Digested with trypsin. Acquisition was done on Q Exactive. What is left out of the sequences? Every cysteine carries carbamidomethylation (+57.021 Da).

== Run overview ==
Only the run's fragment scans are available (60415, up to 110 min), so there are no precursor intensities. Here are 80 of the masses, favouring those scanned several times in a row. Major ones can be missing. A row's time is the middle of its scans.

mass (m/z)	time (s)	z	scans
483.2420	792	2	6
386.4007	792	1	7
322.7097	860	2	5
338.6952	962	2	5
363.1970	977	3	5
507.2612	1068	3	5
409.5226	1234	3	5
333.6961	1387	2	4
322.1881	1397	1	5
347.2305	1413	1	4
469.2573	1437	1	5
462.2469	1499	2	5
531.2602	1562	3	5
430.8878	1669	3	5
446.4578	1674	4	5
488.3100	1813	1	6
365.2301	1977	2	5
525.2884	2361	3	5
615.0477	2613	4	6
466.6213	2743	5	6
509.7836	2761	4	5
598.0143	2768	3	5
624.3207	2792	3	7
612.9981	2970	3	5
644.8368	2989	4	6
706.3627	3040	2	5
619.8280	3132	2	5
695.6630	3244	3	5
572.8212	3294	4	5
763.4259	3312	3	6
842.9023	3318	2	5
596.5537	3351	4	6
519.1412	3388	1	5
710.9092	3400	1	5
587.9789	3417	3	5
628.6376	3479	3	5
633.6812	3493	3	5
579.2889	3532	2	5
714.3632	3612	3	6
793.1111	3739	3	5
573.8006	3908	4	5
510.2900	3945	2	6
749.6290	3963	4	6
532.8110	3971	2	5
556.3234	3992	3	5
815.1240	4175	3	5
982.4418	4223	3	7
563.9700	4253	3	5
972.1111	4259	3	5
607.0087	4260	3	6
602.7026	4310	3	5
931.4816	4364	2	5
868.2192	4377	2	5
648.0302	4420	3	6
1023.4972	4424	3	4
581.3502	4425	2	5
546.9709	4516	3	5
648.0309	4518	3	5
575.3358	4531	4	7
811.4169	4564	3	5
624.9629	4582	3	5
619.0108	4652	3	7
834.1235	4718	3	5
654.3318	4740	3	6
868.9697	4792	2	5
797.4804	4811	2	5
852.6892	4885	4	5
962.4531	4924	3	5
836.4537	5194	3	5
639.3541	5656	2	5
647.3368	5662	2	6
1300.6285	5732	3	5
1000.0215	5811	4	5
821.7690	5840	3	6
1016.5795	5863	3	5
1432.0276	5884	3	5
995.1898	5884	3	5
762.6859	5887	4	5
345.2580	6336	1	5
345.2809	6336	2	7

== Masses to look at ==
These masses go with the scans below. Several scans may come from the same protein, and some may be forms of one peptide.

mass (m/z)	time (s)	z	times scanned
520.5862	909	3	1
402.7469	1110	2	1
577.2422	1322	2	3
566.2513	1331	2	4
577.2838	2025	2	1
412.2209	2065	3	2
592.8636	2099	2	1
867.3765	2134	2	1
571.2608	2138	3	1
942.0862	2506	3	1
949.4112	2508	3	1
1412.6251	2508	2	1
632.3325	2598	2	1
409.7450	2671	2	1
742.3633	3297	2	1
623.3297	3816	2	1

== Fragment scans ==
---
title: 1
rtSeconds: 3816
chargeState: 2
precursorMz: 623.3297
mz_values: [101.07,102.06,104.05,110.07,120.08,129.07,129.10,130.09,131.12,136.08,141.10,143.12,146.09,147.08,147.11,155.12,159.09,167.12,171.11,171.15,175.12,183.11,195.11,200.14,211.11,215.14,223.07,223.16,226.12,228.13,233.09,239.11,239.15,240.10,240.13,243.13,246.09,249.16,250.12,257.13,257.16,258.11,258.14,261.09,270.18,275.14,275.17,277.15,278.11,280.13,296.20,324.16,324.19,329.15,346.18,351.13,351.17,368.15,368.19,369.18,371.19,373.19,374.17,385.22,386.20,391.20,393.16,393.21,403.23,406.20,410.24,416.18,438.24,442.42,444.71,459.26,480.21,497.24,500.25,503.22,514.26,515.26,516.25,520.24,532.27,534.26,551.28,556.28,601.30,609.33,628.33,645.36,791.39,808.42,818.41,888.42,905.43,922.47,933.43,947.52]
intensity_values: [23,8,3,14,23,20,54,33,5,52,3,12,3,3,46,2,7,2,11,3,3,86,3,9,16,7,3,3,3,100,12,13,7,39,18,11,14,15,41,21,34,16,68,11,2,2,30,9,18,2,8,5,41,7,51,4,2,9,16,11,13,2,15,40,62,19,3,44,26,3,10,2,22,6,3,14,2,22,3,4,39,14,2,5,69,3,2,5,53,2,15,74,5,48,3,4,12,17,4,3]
Putative peptide: (pyro)-QVLNYLEQQK
Estimated probability: 99%
Source protein: Flagellar filament outer layer protein (flaA, A0A0B7GZY3, Treponema phagedenis)
Peak labels: 102.06: imm E, 129.10: y(1)-H2O+, 130.09: y(1)-NH3+, 136.08: imm Y, 147.11: y(1)+, 183.11: a(2)+, 200.14: internal LN-CO, 211.11: b(2)+, 215.14: internal LE-CO, 228.13: internal LN, 240.10: internal EQ-H2O, 243.13: internal LE, 249.16: internal YL-CO, 250.12: internal NY-CO, 257.13: internal QQ, 257.16: y(2)-H2O+, 258.11: internal EQ, 258.14: y(2)-NH3+, 275.17: y(2)+, 277.15: internal YL, 278.11: internal NY, 296.20: a(3)+, 324.19: b(3)+, 371.19: internal LEQ, 385.22: y(3)-H2O+, 386.20: y(3)-NH3+, 391.20: internal LNY, 403.23: y(3)+, 406.20: internal YLE, 410.24: a(4)+, 438.24: b(4)+, 514.26: y(4)-H2O+, 520.24: internal NYLE, 532.27: y(4)+, 601.30: b(5)+, 628.33: y(5)-NH3+, 645.36: y(5)+, 791.39: y(6)-NH3+, 808.42: y(6)+, 905.43: y(7)-NH3+, 922.47: y(7)+

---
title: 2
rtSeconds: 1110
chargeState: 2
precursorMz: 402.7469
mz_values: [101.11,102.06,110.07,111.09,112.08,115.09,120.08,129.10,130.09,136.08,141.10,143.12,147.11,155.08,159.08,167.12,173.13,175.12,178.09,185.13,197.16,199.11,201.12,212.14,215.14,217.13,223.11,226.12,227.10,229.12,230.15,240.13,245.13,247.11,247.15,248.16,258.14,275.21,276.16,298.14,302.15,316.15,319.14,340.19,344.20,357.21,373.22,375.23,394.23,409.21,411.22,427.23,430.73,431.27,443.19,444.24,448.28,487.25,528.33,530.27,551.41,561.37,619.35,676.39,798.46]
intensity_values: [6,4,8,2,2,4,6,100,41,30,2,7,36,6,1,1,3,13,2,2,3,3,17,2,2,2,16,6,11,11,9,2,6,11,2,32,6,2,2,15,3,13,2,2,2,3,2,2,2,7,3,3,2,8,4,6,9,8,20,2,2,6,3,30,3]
Putative peptide: KDLSITK
Estimated probability: 95%
Source protein: Uncharacterized protein (FUT82_04685, A0A0B7GVT3, Treponema phagedenis)
Peak labels: 101.11: a(1)+, 129.10: y(1)-H2O+, 130.09: y(1)-NH3+, 147.11: y(1)+, 226.12: b(2)-H2O+, 227.10: b(2)-NH3+, 230.15: y(2)-H2O+, 248.16: y(2)+, 298.14: internal DLS-H2O, 316.15: internal DLS, 340.19: b(3)-NH3+, 357.21: b(3)+, 394.23: precursor-NH3++, 427.23: b(4)-NH3+, 444.24: b(4)+, 448.28: y(4)+, 561.37: y(5)+, 676.39: y(6)+

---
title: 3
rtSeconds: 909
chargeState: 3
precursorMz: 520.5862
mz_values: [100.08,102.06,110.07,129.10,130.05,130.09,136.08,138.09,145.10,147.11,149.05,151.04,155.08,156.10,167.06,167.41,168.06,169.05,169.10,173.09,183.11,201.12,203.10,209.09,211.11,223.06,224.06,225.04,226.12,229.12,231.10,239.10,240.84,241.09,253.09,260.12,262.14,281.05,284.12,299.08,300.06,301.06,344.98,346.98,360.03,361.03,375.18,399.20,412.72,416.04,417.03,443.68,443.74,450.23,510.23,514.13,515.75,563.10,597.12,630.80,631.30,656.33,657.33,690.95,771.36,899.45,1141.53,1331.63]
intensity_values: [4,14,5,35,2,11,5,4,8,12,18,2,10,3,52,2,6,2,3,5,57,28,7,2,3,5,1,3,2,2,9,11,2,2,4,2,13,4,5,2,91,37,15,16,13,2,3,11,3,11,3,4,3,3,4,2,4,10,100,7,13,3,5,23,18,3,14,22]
Putative peptide: EVATEMKDKEHDK
Estimated probability: 99%
Source protein: Uncharacterized protein (FUT82_04685, A0A0B7GVT3, Treponema phagedenis)
Peak labels: 102.06: a(1)+, 110.07: imm H, 129.10: y(1)-H2O+, 130.09: y(1)-NH3+, 147.11: y(1)+, 201.12: a(2)+, 211.11: b(2)-H2O+, 229.12: b(2)+, 262.14: y(2)+, 399.20: y(3)+, 450.23: y(7)++, 510.23: y(4)-H2O+, 515.75: y(8)++, 630.80: y(10)++, 656.33: y(5)+, 771.36: y(6)+, 899.45: y(7)+, 1141.53: y(9)-H2O+, 1331.63: y(11)+

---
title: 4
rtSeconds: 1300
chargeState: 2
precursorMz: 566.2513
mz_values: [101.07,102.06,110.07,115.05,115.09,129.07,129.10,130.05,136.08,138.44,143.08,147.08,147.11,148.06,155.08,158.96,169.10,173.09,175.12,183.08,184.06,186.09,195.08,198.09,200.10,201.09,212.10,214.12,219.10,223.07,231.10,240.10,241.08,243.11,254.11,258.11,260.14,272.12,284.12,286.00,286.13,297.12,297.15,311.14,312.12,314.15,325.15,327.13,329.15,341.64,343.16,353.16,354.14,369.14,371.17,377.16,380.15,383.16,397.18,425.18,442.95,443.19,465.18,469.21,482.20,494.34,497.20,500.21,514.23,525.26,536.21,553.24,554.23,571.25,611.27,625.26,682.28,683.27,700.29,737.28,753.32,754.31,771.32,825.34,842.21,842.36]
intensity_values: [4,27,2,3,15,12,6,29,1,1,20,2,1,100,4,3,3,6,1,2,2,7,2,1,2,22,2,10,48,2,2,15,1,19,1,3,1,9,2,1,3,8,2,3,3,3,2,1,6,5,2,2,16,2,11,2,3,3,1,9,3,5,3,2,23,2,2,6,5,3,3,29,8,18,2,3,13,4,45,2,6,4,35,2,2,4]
Putative peptide: EQGGQAEAAAAE
Estimated probability: 98%
Source protein: Flagellar filament outer layer protein (flaA, A0A0B7GZY3, Treponema phagedenis)
Peak labels: 101.07: imm Q, 102.06: a(1)+, 115.05: internal GG, 115.09: internal AA-CO, 130.05: y(1)-H2O+, 143.08: internal AA, 148.06: y(1)+, 186.09: internal QG, 200.10: internal QA, 201.09: y(2)-H2O+, 214.12: internal AAA, 219.10: y(2)+, 240.10: b(2)-H2O+, 241.08: b(2)-NH3+, 243.11: internal QGG, 258.11: b(2)+, 272.12: y(3)-H2O+, 297.12: b(3)-H2O+, 311.14: internal QAE-H2O, 314.15: internal GGQA, 329.15: internal QAE, 343.16: y(4)-H2O+, 354.14: b(4)-H2O+, 371.17: internal QGGQ, 482.20: b(5)-H2O+, 500.21: b(5)+, 553.24: b(6)-H2O+, 571.25: b(6)+, 682.28: b(7)-H2O+, 683.27: b(7)-NH3+, 700.29: b(7)+, 753.32: b(8)-H2O+, 754.31: b(8)-NH3+, 771.32: b(8)+, 825.34: b(9)-NH3+, 842.36: b(9)+

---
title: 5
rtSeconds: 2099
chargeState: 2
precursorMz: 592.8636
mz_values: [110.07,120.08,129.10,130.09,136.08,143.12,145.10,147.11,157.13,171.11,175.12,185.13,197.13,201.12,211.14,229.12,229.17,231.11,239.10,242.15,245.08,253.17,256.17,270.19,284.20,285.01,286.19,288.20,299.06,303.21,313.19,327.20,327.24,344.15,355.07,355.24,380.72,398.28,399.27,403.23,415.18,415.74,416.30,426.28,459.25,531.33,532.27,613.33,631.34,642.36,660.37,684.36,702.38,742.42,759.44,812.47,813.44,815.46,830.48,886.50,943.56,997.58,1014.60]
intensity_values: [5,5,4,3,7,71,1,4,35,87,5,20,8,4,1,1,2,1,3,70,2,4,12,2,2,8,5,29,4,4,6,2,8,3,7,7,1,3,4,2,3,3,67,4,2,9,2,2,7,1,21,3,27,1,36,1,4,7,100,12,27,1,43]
Putative peptide: VAAIIWKEVR
Estimated probability: 99%
Source protein: HTH araC/xylS-type domain-containing protein (FUT82_10050, A0A0B7H2C6, Treponema phagedenis)
Peak labels: 143.12: a(2)+, 157.13: internal AI-CO, 171.11: b(2)+, 175.12: y(1)+, 185.13: internal AI, 201.12: internal EV-CO, 229.12: internal EV, 242.15: b(3)+, 256.17: internal AAI, 327.24: a(4)+, 355.24: b(4)+, 403.23: y(3)+, 415.74: y(6)++, 531.33: y(4)+, 812.47: y(6)-H2O+, 830.48: y(6)+, 943.56: y(7)+, 997.58: y(8)-NH3+, 1014.60: y(8)+

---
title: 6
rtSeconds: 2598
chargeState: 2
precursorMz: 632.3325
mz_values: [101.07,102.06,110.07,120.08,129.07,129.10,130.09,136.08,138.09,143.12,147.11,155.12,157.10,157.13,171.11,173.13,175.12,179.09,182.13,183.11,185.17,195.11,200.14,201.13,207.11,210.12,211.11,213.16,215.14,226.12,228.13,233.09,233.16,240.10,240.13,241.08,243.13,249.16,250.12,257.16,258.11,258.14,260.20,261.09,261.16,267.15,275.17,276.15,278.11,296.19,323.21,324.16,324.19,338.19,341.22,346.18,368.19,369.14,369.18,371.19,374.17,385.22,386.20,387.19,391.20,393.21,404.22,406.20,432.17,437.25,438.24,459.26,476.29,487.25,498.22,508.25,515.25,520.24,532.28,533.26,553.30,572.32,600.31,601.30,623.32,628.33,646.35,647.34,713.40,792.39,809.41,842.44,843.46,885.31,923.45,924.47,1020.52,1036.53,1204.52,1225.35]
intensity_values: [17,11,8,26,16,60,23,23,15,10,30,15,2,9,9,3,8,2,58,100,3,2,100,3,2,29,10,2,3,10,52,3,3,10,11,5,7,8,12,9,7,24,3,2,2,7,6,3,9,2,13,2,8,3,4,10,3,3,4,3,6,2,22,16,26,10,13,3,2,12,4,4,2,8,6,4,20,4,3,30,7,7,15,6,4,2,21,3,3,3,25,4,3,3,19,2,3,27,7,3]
Putative peptide: QVLNYLEQ(deam)QK
Estimated probability: 95%
Source protein: Flagellar filament outer layer protein (flaA, A0A0B7GZY3, Treponema phagedenis)
Peak labels: 101.07: a(1)+, 102.06: imm E, 129.10: y(1)-H2O+, 130.09: y(1)-NH3+, 136.08: imm Y, 147.11: y(1)+, 185.17: internal VL-CO, 200.14: a(2)+, 210.12: b(2)-H2O+, 211.11: b(2)-NH3+, 213.16: internal VL, 215.14: internal LE-CO, 228.13: b(2)+, 243.13: internal LE, 250.12: internal NY-CO, 257.16: y(2)-H2O+, 258.11: internal Q(deam)Q, 258.14: y(2)-NH3+, 275.17: y(2)+, 278.11: internal NY, 323.21: b(3)-H2O+, 324.19: b(3)-NH3+, 341.22: b(3)+, 386.20: y(3)-H2O+, 387.19: y(3)-NH3+, 391.20: internal LNY, 404.22: y(3)+, 406.20: internal YLE, 437.25: b(4)-H2O+, 438.24: b(4)-NH3+, 515.25: y(4)-H2O+, 520.24: internal NYLE, 533.26: y(4)+, 600.31: b(5)-H2O+, 601.30: b(5)-NH3+, 623.32: precursor-H2O++, 628.33: y(5)-H2O+, 646.35: y(5)+, 713.40: b(6)-H2O+, 792.39: y(6)-NH3+, 809.41: y(6)+, 842.44: b(7)-H2O+, 923.45: y(7)+, 1036.53: y(8)+

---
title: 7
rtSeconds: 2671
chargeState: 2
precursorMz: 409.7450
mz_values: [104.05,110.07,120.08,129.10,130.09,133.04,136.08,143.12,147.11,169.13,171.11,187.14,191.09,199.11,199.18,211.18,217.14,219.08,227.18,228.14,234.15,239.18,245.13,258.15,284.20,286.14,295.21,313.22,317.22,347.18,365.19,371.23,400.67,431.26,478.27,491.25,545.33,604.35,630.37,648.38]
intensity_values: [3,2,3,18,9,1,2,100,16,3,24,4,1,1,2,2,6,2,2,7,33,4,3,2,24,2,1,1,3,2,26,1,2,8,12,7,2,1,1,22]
Putative peptide: GLGLIMSK
Estimated probability: 99%
Source protein: ATP-binding protein (FUT82_11435, A0A0B7GW93, Treponema phagedenis)
Peak labels: 104.05: imm M, 129.10: y(1)-H2O+, 130.09: y(1)-NH3+, 143.12: a(2)+, 147.11: y(1)+, 171.11: b(2)+, 191.09: internal MS-CO, 199.18: internal LI-CO, 217.14: internal IM-CO, 219.08: internal MS, 227.18: internal LI, 228.14: b(3)+, 234.15: y(2)+, 245.13: internal IM, 284.20: internal LGL, 347.18: y(3)-H2O+, 365.19: y(3)+, 478.27: y(4)+, 630.37: y(6)-H2O+, 648.38: y(6)+

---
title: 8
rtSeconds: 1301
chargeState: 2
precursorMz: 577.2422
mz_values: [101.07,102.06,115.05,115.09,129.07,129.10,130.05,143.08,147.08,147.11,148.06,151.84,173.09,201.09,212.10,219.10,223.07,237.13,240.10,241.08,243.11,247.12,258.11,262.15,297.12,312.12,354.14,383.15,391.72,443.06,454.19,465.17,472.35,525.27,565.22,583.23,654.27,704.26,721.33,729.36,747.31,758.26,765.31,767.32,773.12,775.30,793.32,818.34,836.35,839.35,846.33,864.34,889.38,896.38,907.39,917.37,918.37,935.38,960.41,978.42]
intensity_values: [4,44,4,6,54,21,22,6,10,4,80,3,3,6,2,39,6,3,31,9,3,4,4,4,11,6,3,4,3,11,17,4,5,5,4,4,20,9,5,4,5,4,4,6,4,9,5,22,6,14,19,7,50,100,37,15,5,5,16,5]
Against scan 4, this peptide measures about 21.98 Da heavier. Shared peaks include scan 4's b(2)+, y(1)+ and y(2)+. Shifted by that mass: that scan's b(8)+ to 793.32, b(9)+ to 864.34.
Putative peptide: EQGGQAEAAAAE + a sodium ion in place of a proton (+21.982 Da) (site open)
Estimated probability: 90%
Source protein: Flagellar filament outer layer protein (flaA, A0A0B7GZY3, Treponema phagedenis)
Peak labels: 101.07: imm Q, 102.06: a(1)+, 115.05: internal GG, 115.09: internal AA-CO, 130.05: y(1)-H2O+, 143.08: internal AA, 148.06: y(1)+, 201.09: y(2)-H2O+, 219.10: y(2)+, 240.10: b(2)-H2O+, 241.08: b(2)-NH3+, 243.11: internal QGG, 258.11: b(2)+, 297.12: b(3)-H2O+, 354.14: b(4)-H2O+, 565.22: y(6)-H2O+, 583.23: y(6)+, 654.27: y(7)+, 704.26: b(7)-H2O+, 765.31: y(8)-NH3+, 775.30: b(8)-H2O+, 793.32: b(8)+, 836.35: a(9)+, 839.35: y(9)+, 846.33: b(9)-H2O+, 864.34: b(9)+, 896.38: y(10)+, 907.39: a(10)+, 917.37: b(10)-H2O+, 918.37: b(10)-NH3+, 935.38: b(10)+

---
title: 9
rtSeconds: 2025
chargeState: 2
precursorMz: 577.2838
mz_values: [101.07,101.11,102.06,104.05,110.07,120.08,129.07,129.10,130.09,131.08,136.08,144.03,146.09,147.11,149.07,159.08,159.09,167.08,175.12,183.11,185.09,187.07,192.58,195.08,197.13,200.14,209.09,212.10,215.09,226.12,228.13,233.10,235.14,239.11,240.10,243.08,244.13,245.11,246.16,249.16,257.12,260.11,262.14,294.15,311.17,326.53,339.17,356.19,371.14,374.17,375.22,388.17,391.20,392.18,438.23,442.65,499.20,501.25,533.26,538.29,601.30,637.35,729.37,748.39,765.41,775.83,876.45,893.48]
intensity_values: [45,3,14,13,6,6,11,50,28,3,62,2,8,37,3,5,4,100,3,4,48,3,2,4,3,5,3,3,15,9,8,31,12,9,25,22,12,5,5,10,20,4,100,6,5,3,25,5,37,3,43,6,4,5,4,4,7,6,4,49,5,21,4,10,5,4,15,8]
Putative peptide: EMQQVYIDK
Estimated probability: 99%
Source protein: Uncharacterized protein (FUT82_04685, A0A0B7GVT3, Treponema phagedenis)
Peak labels: 101.11: imm K, 102.06: a(1)+, 104.05: imm M, 129.10: y(1)-H2O+, 130.09: y(1)-NH3+, 136.08: imm Y, 147.11: y(1)+, 200.14: internal QV-CO, 228.13: internal QV, 233.10: a(2)+, 243.08: b(2)-H2O+, 244.13: y(2)-H2O+, 245.11: y(2)-NH3+, 257.12: internal QQ, 260.11: internal MQ, 262.14: y(2)+, 356.19: internal QQV, 371.14: b(3)-H2O+, 375.22: y(3)+, 388.17: internal MQQ, 391.20: internal QVY, 392.18: internal YID, 438.23: y(7)-H2O++, 499.20: b(4)-H2O+, 538.29: y(4)+, 637.35: y(5)+, 748.39: y(6)-NH3+, 765.41: y(6)+, 876.45: y(7)-NH3+, 893.48: y(7)+

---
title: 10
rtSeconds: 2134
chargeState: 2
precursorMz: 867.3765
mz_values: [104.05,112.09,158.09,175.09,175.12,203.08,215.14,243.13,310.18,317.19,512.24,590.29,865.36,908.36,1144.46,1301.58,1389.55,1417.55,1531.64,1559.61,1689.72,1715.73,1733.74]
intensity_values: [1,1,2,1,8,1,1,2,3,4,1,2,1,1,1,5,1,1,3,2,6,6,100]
Putative peptide: MATETGFAPSEGSEAAR with a sodium ion in place of a proton (+21.982 Da) (unlocalised)
Estimated probability: 40%
Source protein: Flagellar filament outer layer protein (flaA, A0A0B7GZY3, Treponema phagedenis), if the peptide is right
Peak labels: 104.05: imm M, 112.09: imm R-NH3, 158.09: y(1)-NH3+, 175.09: a(2)+, 175.12: y(1)+, 203.08: b(2)+, 317.19: y(3)+, 590.29: y(6)+, 1144.46: b(11)+, 1389.55: a(14)+, 1417.55: b(14)+, 1531.64: y(15)+, 1559.61: b(16)+, 1733.74: precursor+

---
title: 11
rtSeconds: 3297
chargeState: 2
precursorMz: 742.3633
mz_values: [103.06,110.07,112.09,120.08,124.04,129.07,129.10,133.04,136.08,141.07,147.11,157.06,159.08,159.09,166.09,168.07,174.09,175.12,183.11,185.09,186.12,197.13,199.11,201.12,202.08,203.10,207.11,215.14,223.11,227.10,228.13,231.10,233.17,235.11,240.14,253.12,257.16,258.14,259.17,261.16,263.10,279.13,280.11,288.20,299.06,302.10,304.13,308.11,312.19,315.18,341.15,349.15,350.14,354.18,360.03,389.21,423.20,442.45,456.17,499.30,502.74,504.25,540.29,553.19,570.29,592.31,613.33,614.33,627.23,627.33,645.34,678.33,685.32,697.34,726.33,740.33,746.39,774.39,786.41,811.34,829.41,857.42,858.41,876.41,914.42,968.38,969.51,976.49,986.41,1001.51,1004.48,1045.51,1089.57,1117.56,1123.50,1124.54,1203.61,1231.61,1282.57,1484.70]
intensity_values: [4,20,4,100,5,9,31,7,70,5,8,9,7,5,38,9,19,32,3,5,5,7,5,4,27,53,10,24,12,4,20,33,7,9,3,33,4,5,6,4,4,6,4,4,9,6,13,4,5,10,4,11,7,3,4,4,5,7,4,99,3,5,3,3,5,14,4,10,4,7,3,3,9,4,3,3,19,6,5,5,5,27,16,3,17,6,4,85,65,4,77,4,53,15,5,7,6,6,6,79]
Putative peptide: TEINRENFINSF
Estimated probability: 99%
Source protein: Uncharacterized protein (FUT82_03980, A0A0B7GXF1, Treponema phagedenis)
Peak labels: 112.09: imm R-NH3, 120.08: imm F, 166.09: y(1)+, 203.10: a(2)+, 231.10: b(2)+, 235.11: y(2)-H2O+, 253.12: y(2)+, 349.15: y(3)-H2O+, 350.14: y(3)-NH3+, 502.74: b(8)++, 504.25: internal ENFI, 614.33: b(5)+, 627.33: y(10)++, 857.42: b(7)+, 976.49: a(8)+, 1004.48: b(8)+, 1089.57: a(9)+, 1117.56: b(9)+, 1203.61: a(10)+, 1231.61: b(10)+

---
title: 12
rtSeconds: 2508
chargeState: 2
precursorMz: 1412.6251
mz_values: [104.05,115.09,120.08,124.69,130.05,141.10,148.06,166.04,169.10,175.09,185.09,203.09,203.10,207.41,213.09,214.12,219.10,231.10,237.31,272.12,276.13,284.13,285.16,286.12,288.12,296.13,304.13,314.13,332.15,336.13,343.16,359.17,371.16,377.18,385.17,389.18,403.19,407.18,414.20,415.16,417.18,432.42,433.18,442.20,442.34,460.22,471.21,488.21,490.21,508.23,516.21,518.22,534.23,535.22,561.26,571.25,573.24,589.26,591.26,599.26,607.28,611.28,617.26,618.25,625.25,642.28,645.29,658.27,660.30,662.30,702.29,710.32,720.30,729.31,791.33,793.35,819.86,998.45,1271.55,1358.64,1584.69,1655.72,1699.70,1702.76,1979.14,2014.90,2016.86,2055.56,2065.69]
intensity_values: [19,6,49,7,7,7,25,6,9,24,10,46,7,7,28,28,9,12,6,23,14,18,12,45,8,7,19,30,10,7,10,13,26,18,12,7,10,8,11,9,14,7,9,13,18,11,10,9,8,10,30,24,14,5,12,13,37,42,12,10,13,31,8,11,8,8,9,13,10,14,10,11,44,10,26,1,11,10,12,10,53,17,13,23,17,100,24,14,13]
Putative peptide: MATETGFAPSEGSEAAREQGGQAEAAAAE
Estimated probability: 90%
Source protein: Flagellar filament outer layer protein (flaA, A0A0B7GZY3, Treponema phagedenis)
Peak labels: 104.05: imm M, 120.08: imm F, 130.05: y(1)-H2O+, 148.06: y(1)+, 175.09: a(2)+, 203.09: b(2)+, 214.12: internal AAA, 219.10: y(2)+, 272.12: y(3)-H2O+, 276.13: a(3)+, 285.16: internal AAAA, 286.12: b(3)-H2O+, 288.12: internal ETG, 296.13: internal PSE-H2O, 304.13: b(3)+, 314.13: internal PSE, 332.15: internal TET, 343.16: y(4)-H2O+, 377.18: internal TGFA, 385.17: internal APSE, 403.19: internal ATET, 414.20: y(5)-H2O+, 415.16: b(4)-H2O+, 433.18: b(4)+, 516.21: b(5)-H2O+, 534.23: b(5)+, 561.26: y(6)+, 573.24: b(6)-H2O+, 720.30: b(7)-H2O+, 791.33: b(8)-H2O+, 1358.64: y(14)+, 1702.76: y(18)+

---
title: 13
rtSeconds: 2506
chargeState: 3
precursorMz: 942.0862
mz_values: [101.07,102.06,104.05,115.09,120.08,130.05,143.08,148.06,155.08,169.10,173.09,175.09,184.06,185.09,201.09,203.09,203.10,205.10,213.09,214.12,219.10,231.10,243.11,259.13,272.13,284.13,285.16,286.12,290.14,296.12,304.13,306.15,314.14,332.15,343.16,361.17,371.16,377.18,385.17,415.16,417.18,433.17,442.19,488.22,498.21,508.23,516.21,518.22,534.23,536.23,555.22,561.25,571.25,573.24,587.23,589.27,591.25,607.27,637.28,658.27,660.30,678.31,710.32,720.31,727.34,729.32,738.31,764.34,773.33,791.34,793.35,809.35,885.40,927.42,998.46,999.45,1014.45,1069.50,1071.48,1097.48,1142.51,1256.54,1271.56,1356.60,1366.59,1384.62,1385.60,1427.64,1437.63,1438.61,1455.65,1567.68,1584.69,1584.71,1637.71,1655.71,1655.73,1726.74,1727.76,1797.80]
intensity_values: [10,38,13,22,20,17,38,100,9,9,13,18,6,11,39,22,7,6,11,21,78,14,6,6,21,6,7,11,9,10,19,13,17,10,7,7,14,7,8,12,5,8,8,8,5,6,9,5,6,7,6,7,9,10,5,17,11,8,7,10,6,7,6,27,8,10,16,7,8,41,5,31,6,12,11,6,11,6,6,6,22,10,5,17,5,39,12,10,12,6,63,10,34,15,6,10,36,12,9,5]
Same neutral mass as scan 12, at another charge and at about the same time. Recurring here: scan 12's b(2)+, b(3)+, b(4)+, b(5)+, y(1)+, y(2)+ and y(6)+.
Putative peptide: MATETGFAPSEGSEAAREQGGQAEAAAAE
Estimated probability: 90%
Source protein: Flagellar filament outer layer protein (flaA, A0A0B7GZY3, Treponema phagedenis)
Peak labels: 101.07: imm Q, 102.06: imm E, 104.05: imm M, 120.08: imm F, 130.05: y(1)-H2O+, 148.06: y(1)+, 175.09: a(2)+, 201.09: y(2)-H2O+, 203.09: b(2)+, 214.12: internal AAA, 219.10: y(2)+, 243.11: internal QGG, 272.13: y(3)-H2O+, 285.16: internal AAAA, 286.12: b(3)-H2O+, 290.14: y(3)+, 296.12: internal PSE-H2O, 304.13: b(3)+, 306.15: internal TGF, 314.14: internal PSE, 332.15: internal TET, 343.16: y(4)-H2O+, 361.17: y(4)+, 371.16: internal PSEG, 377.18: internal TGFA, 385.17: internal APSE, 415.16: b(4)-H2O+, 433.17: b(4)+, 516.21: b(5)-H2O+, 534.23: b(5)+, 561.25: y(6)+, 573.24: b(6)-H2O+, 587.23: internal PSEGSE, 591.25: b(6)+, 710.32: a(7)+, 720.31: b(7)-H2O+, 738.31: b(7)+, 791.34: b(8)-H2O+, 809.35: b(8)+, 999.45: y(21)-H2O++

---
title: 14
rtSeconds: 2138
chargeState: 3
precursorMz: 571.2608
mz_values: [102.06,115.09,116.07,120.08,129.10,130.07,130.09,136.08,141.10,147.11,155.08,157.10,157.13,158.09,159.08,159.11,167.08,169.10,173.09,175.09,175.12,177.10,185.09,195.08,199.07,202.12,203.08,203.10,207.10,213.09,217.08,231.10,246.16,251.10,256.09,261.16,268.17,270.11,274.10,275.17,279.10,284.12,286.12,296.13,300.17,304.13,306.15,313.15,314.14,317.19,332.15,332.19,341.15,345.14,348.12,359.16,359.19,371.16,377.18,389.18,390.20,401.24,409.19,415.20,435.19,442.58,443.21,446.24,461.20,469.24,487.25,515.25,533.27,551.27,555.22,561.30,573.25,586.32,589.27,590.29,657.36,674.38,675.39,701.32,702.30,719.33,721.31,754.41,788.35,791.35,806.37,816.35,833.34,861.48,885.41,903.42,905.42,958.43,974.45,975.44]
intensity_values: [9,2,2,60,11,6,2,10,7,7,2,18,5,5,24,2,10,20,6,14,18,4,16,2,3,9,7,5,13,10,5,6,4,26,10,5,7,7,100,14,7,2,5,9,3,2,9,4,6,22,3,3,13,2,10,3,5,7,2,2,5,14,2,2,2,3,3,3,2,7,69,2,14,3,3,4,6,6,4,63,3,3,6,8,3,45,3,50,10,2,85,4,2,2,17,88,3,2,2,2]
Relative to scan 12, this peptide measures about 1112.48 Da lighter. Recurring here: that scan's b(2)+ and b(3)+. Shifted by that mass: that scan's y(18)+ to 590.29 (y(6)+ here).
Putative peptide: MATETGFAPSEGSEAAR
Estimated probability: 99%
Source protein: Flagellar filament outer layer protein (flaA, A0A0B7GZY3, Treponema phagedenis)
Peak labels: 102.06: imm E, 120.08: imm F, 141.10: internal AP-CO, 155.08: internal AT-H2O, 157.10: internal PS-CO, 158.09: y(1)-NH3+, 167.08: internal PS-H2O, 169.10: internal AP, 173.09: internal AT, 175.09: a(2)+, 175.12: y(1)+, 185.09: internal PS, 199.07: internal SE-H2O, 203.08: b(2)+, 203.10: internal TE-CO, 213.09: internal TE-H2O, 217.08: internal SE, 231.10: internal TE, 246.16: y(2)+, 286.12: b(3)-H2O+, 296.13: internal PSE-H2O, 300.17: y(3)-NH3+, 304.13: b(3)+, 306.15: internal TGF, 314.14: internal PSE, 317.19: y(3)+, 332.15: internal TET, 345.14: internal GSEA, 359.16: internal SEAA, 371.16: internal PSEG, 377.18: internal TGFA, 435.19: internal ETGF, 443.21: y(9)-H2O++, 446.24: y(4)+, 533.27: y(5)+, 590.29: y(6)+, 701.32: y(7)-H2O+, 702.30: y(7)-NH3+, 719.33: y(7)+, 788.35: y(8)-H2O+, 806.37: y(8)+, 885.41: y(9)-H2O+, 903.42: y(9)+, 974.45: y(10)+
Another precursor seems to contribute: TGDIPAVPDGAK/2 at m/z 570.80, with 147.11: y(1)+, 159.08: b(2)+, 274.10: b(3)+, 275.17: y(3)+, 390.20: y(4)+, 487.25: y(5)+, 586.32: y(6)+, 657.36: y(7)+, 754.41: y(8)+

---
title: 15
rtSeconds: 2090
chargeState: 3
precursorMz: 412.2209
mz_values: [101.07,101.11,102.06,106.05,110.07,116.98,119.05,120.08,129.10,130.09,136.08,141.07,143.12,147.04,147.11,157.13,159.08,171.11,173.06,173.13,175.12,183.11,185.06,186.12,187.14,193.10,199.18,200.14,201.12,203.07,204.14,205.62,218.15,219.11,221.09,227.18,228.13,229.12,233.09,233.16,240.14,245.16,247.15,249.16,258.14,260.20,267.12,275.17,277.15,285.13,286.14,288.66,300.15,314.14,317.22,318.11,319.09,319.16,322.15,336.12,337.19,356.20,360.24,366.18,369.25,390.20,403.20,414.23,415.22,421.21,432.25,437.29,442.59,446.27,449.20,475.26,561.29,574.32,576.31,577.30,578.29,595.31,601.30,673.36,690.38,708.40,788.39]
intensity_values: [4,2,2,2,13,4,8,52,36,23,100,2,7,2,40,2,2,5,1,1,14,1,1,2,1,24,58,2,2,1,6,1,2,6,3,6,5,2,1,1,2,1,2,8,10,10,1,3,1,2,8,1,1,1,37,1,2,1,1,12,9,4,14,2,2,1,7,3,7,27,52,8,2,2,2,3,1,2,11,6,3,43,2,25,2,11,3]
Putative peptide: none found

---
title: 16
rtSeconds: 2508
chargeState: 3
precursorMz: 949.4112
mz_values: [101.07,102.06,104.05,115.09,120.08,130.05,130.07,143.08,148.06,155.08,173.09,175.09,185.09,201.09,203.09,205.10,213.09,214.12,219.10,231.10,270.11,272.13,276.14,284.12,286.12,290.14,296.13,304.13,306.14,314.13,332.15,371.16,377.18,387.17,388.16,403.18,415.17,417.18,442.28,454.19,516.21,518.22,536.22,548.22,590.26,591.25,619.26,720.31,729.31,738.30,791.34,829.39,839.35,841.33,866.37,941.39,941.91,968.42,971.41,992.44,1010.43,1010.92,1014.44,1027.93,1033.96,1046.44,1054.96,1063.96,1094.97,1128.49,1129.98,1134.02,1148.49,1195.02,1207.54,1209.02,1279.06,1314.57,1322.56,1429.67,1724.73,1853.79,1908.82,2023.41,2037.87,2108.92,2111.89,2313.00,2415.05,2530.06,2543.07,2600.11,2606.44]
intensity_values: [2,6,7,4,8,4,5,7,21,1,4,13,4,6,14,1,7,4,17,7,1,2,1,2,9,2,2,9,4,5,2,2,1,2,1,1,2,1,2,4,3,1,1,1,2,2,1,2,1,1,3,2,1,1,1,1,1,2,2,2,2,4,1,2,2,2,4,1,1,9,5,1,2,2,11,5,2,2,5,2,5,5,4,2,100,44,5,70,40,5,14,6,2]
Compared with scan 13, this peptide measures about 21.97 Da heavier. The peaks in common include that scan's b(2)+, b(3)+, b(6)+, b(7)+, y(1)+, y(2)+ and y(3)+.
Putative peptide: MATETGFAPSEGSEAAREQGGQAEAAAAE with a sodium ion in place of a proton (+21.982 Da) (unlocalised)
Estimated probability: 90%
Source protein: Flagellar filament outer layer protein (flaA, A0A0B7GZY3, Treponema phagedenis)
Peak labels: 101.07: imm Q, 102.06: imm E, 104.05: imm M, 115.09: internal AA-CO, 120.08: imm F, 130.05: y(1)-H2O+, 143.08: internal AA, 148.06: y(1)+, 155.08: internal AT-H2O, 173.09: internal AT, 175.09: a(2)+, 185.09: internal PS, 201.09: y(2)-H2O+, 203.09: b(2)+, 205.10: internal GF, 213.09: internal TE-H2O, 214.12: internal AAA, 219.10: y(2)+, 231.10: internal TE, 272.13: y(3)-H2O+, 276.14: a(3)+, 286.12: b(3)-H2O+, 290.14: y(3)+, 296.13: internal PSE-H2O, 304.13: b(3)+, 306.14: internal TGF, 314.13: internal PSE, 332.15: internal TET, 371.16: internal PSEG, 377.18: internal TGFA, 403.18: internal ATET, 415.17: b(4)-H2O+, 516.21: b(5)-H2O+, 591.25: b(6)+, 720.31: b(7)-H2O+, 738.30: b(7)+, 791.34: b(8)-H2O+, 1010.43: y(21)-H2O++, 1010.92: y(21)-NH3++, 1046.44: y(22)-NH3++, 1054.96: y(22)++, 1128.49: y(23)++, 1148.49: y(24)-NH3++, 1207.54: y(25)++, 1279.06: b(26)++, 1314.57: b(27)++, 1322.56: y(27)++, 1429.67: y(15)+, 1724.73: y(18)+, 1853.79: y(19)+, 2037.87: y(21)+, 2108.92: y(22)+, 2313.00: y(24)+, 2415.05: b(24)+, 2543.07: y(26)+

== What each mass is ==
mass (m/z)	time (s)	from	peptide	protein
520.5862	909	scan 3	EVATEMKDKEHDK	Uncharacterized protein (A0A0B7GVT3)
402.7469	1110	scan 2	KDLSITK	Uncharacterized protein (A0A0B7GVT3)
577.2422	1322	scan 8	EQGGQAEAAAAE + a sodium ion in place of a proton (+21.982 Da) (site open)	flaA
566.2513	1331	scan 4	EQGGQAEAAAAE	flaA
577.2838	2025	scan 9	EMQQVYIDK	Uncharacterized protein (A0A0B7GVT3)
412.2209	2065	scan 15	not assigned	-
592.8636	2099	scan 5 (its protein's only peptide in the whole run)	VAAIIWKEVR	HTH araC/xylS-type domain-containing protein (A0A0B7H2C6) (rests on one peptide)
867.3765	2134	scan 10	MATETGFAPSEGSEAAR with a sodium ion in place of a proton (+21.982 Da) (unlocalised) (only a guess)	flaA, if the peptide is right
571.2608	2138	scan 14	MATETGFAPSEGSEAAR	flaA
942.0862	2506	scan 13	MATETGFAPSEGSEAAREQGGQAEAAAAE	flaA
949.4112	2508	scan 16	MATETGFAPSEGSEAAREQGGQAEAAAAE with a sodium ion in place of a proton (+21.982 Da); the site is not settled	flaA
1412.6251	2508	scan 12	MATETGFAPSEGSEAAREQGGQAEAAAAE	flaA
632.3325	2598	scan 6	QVLNYLEQ(deam)QK	flaA
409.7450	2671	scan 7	GLGLIMSK	ATP-binding protein (A0A0B7GW93)
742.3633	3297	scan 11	TEINRENFINSF	Uncharacterized protein (A0A0B7GXF1)
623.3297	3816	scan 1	(pyro)-QVLNYLEQQK	flaA

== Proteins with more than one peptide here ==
- Scans 1, 4, 6, 8, 12, 13, 14 and 16: 4 peptides of Flagellar filament outer layer protein (flaA, A0A0B7GZY3, Treponema phagedenis). These scans cover residues 322-360 of its 360 residues. Scan 10 may belong here too.
- Scans 2, 3 and 9: 3 peptides of Uncharacterized protein (FUT82_04685, A0A0B7GVT3, Treponema phagedenis). These scans cover residues 21-40 and 87-95 of its 121 residues.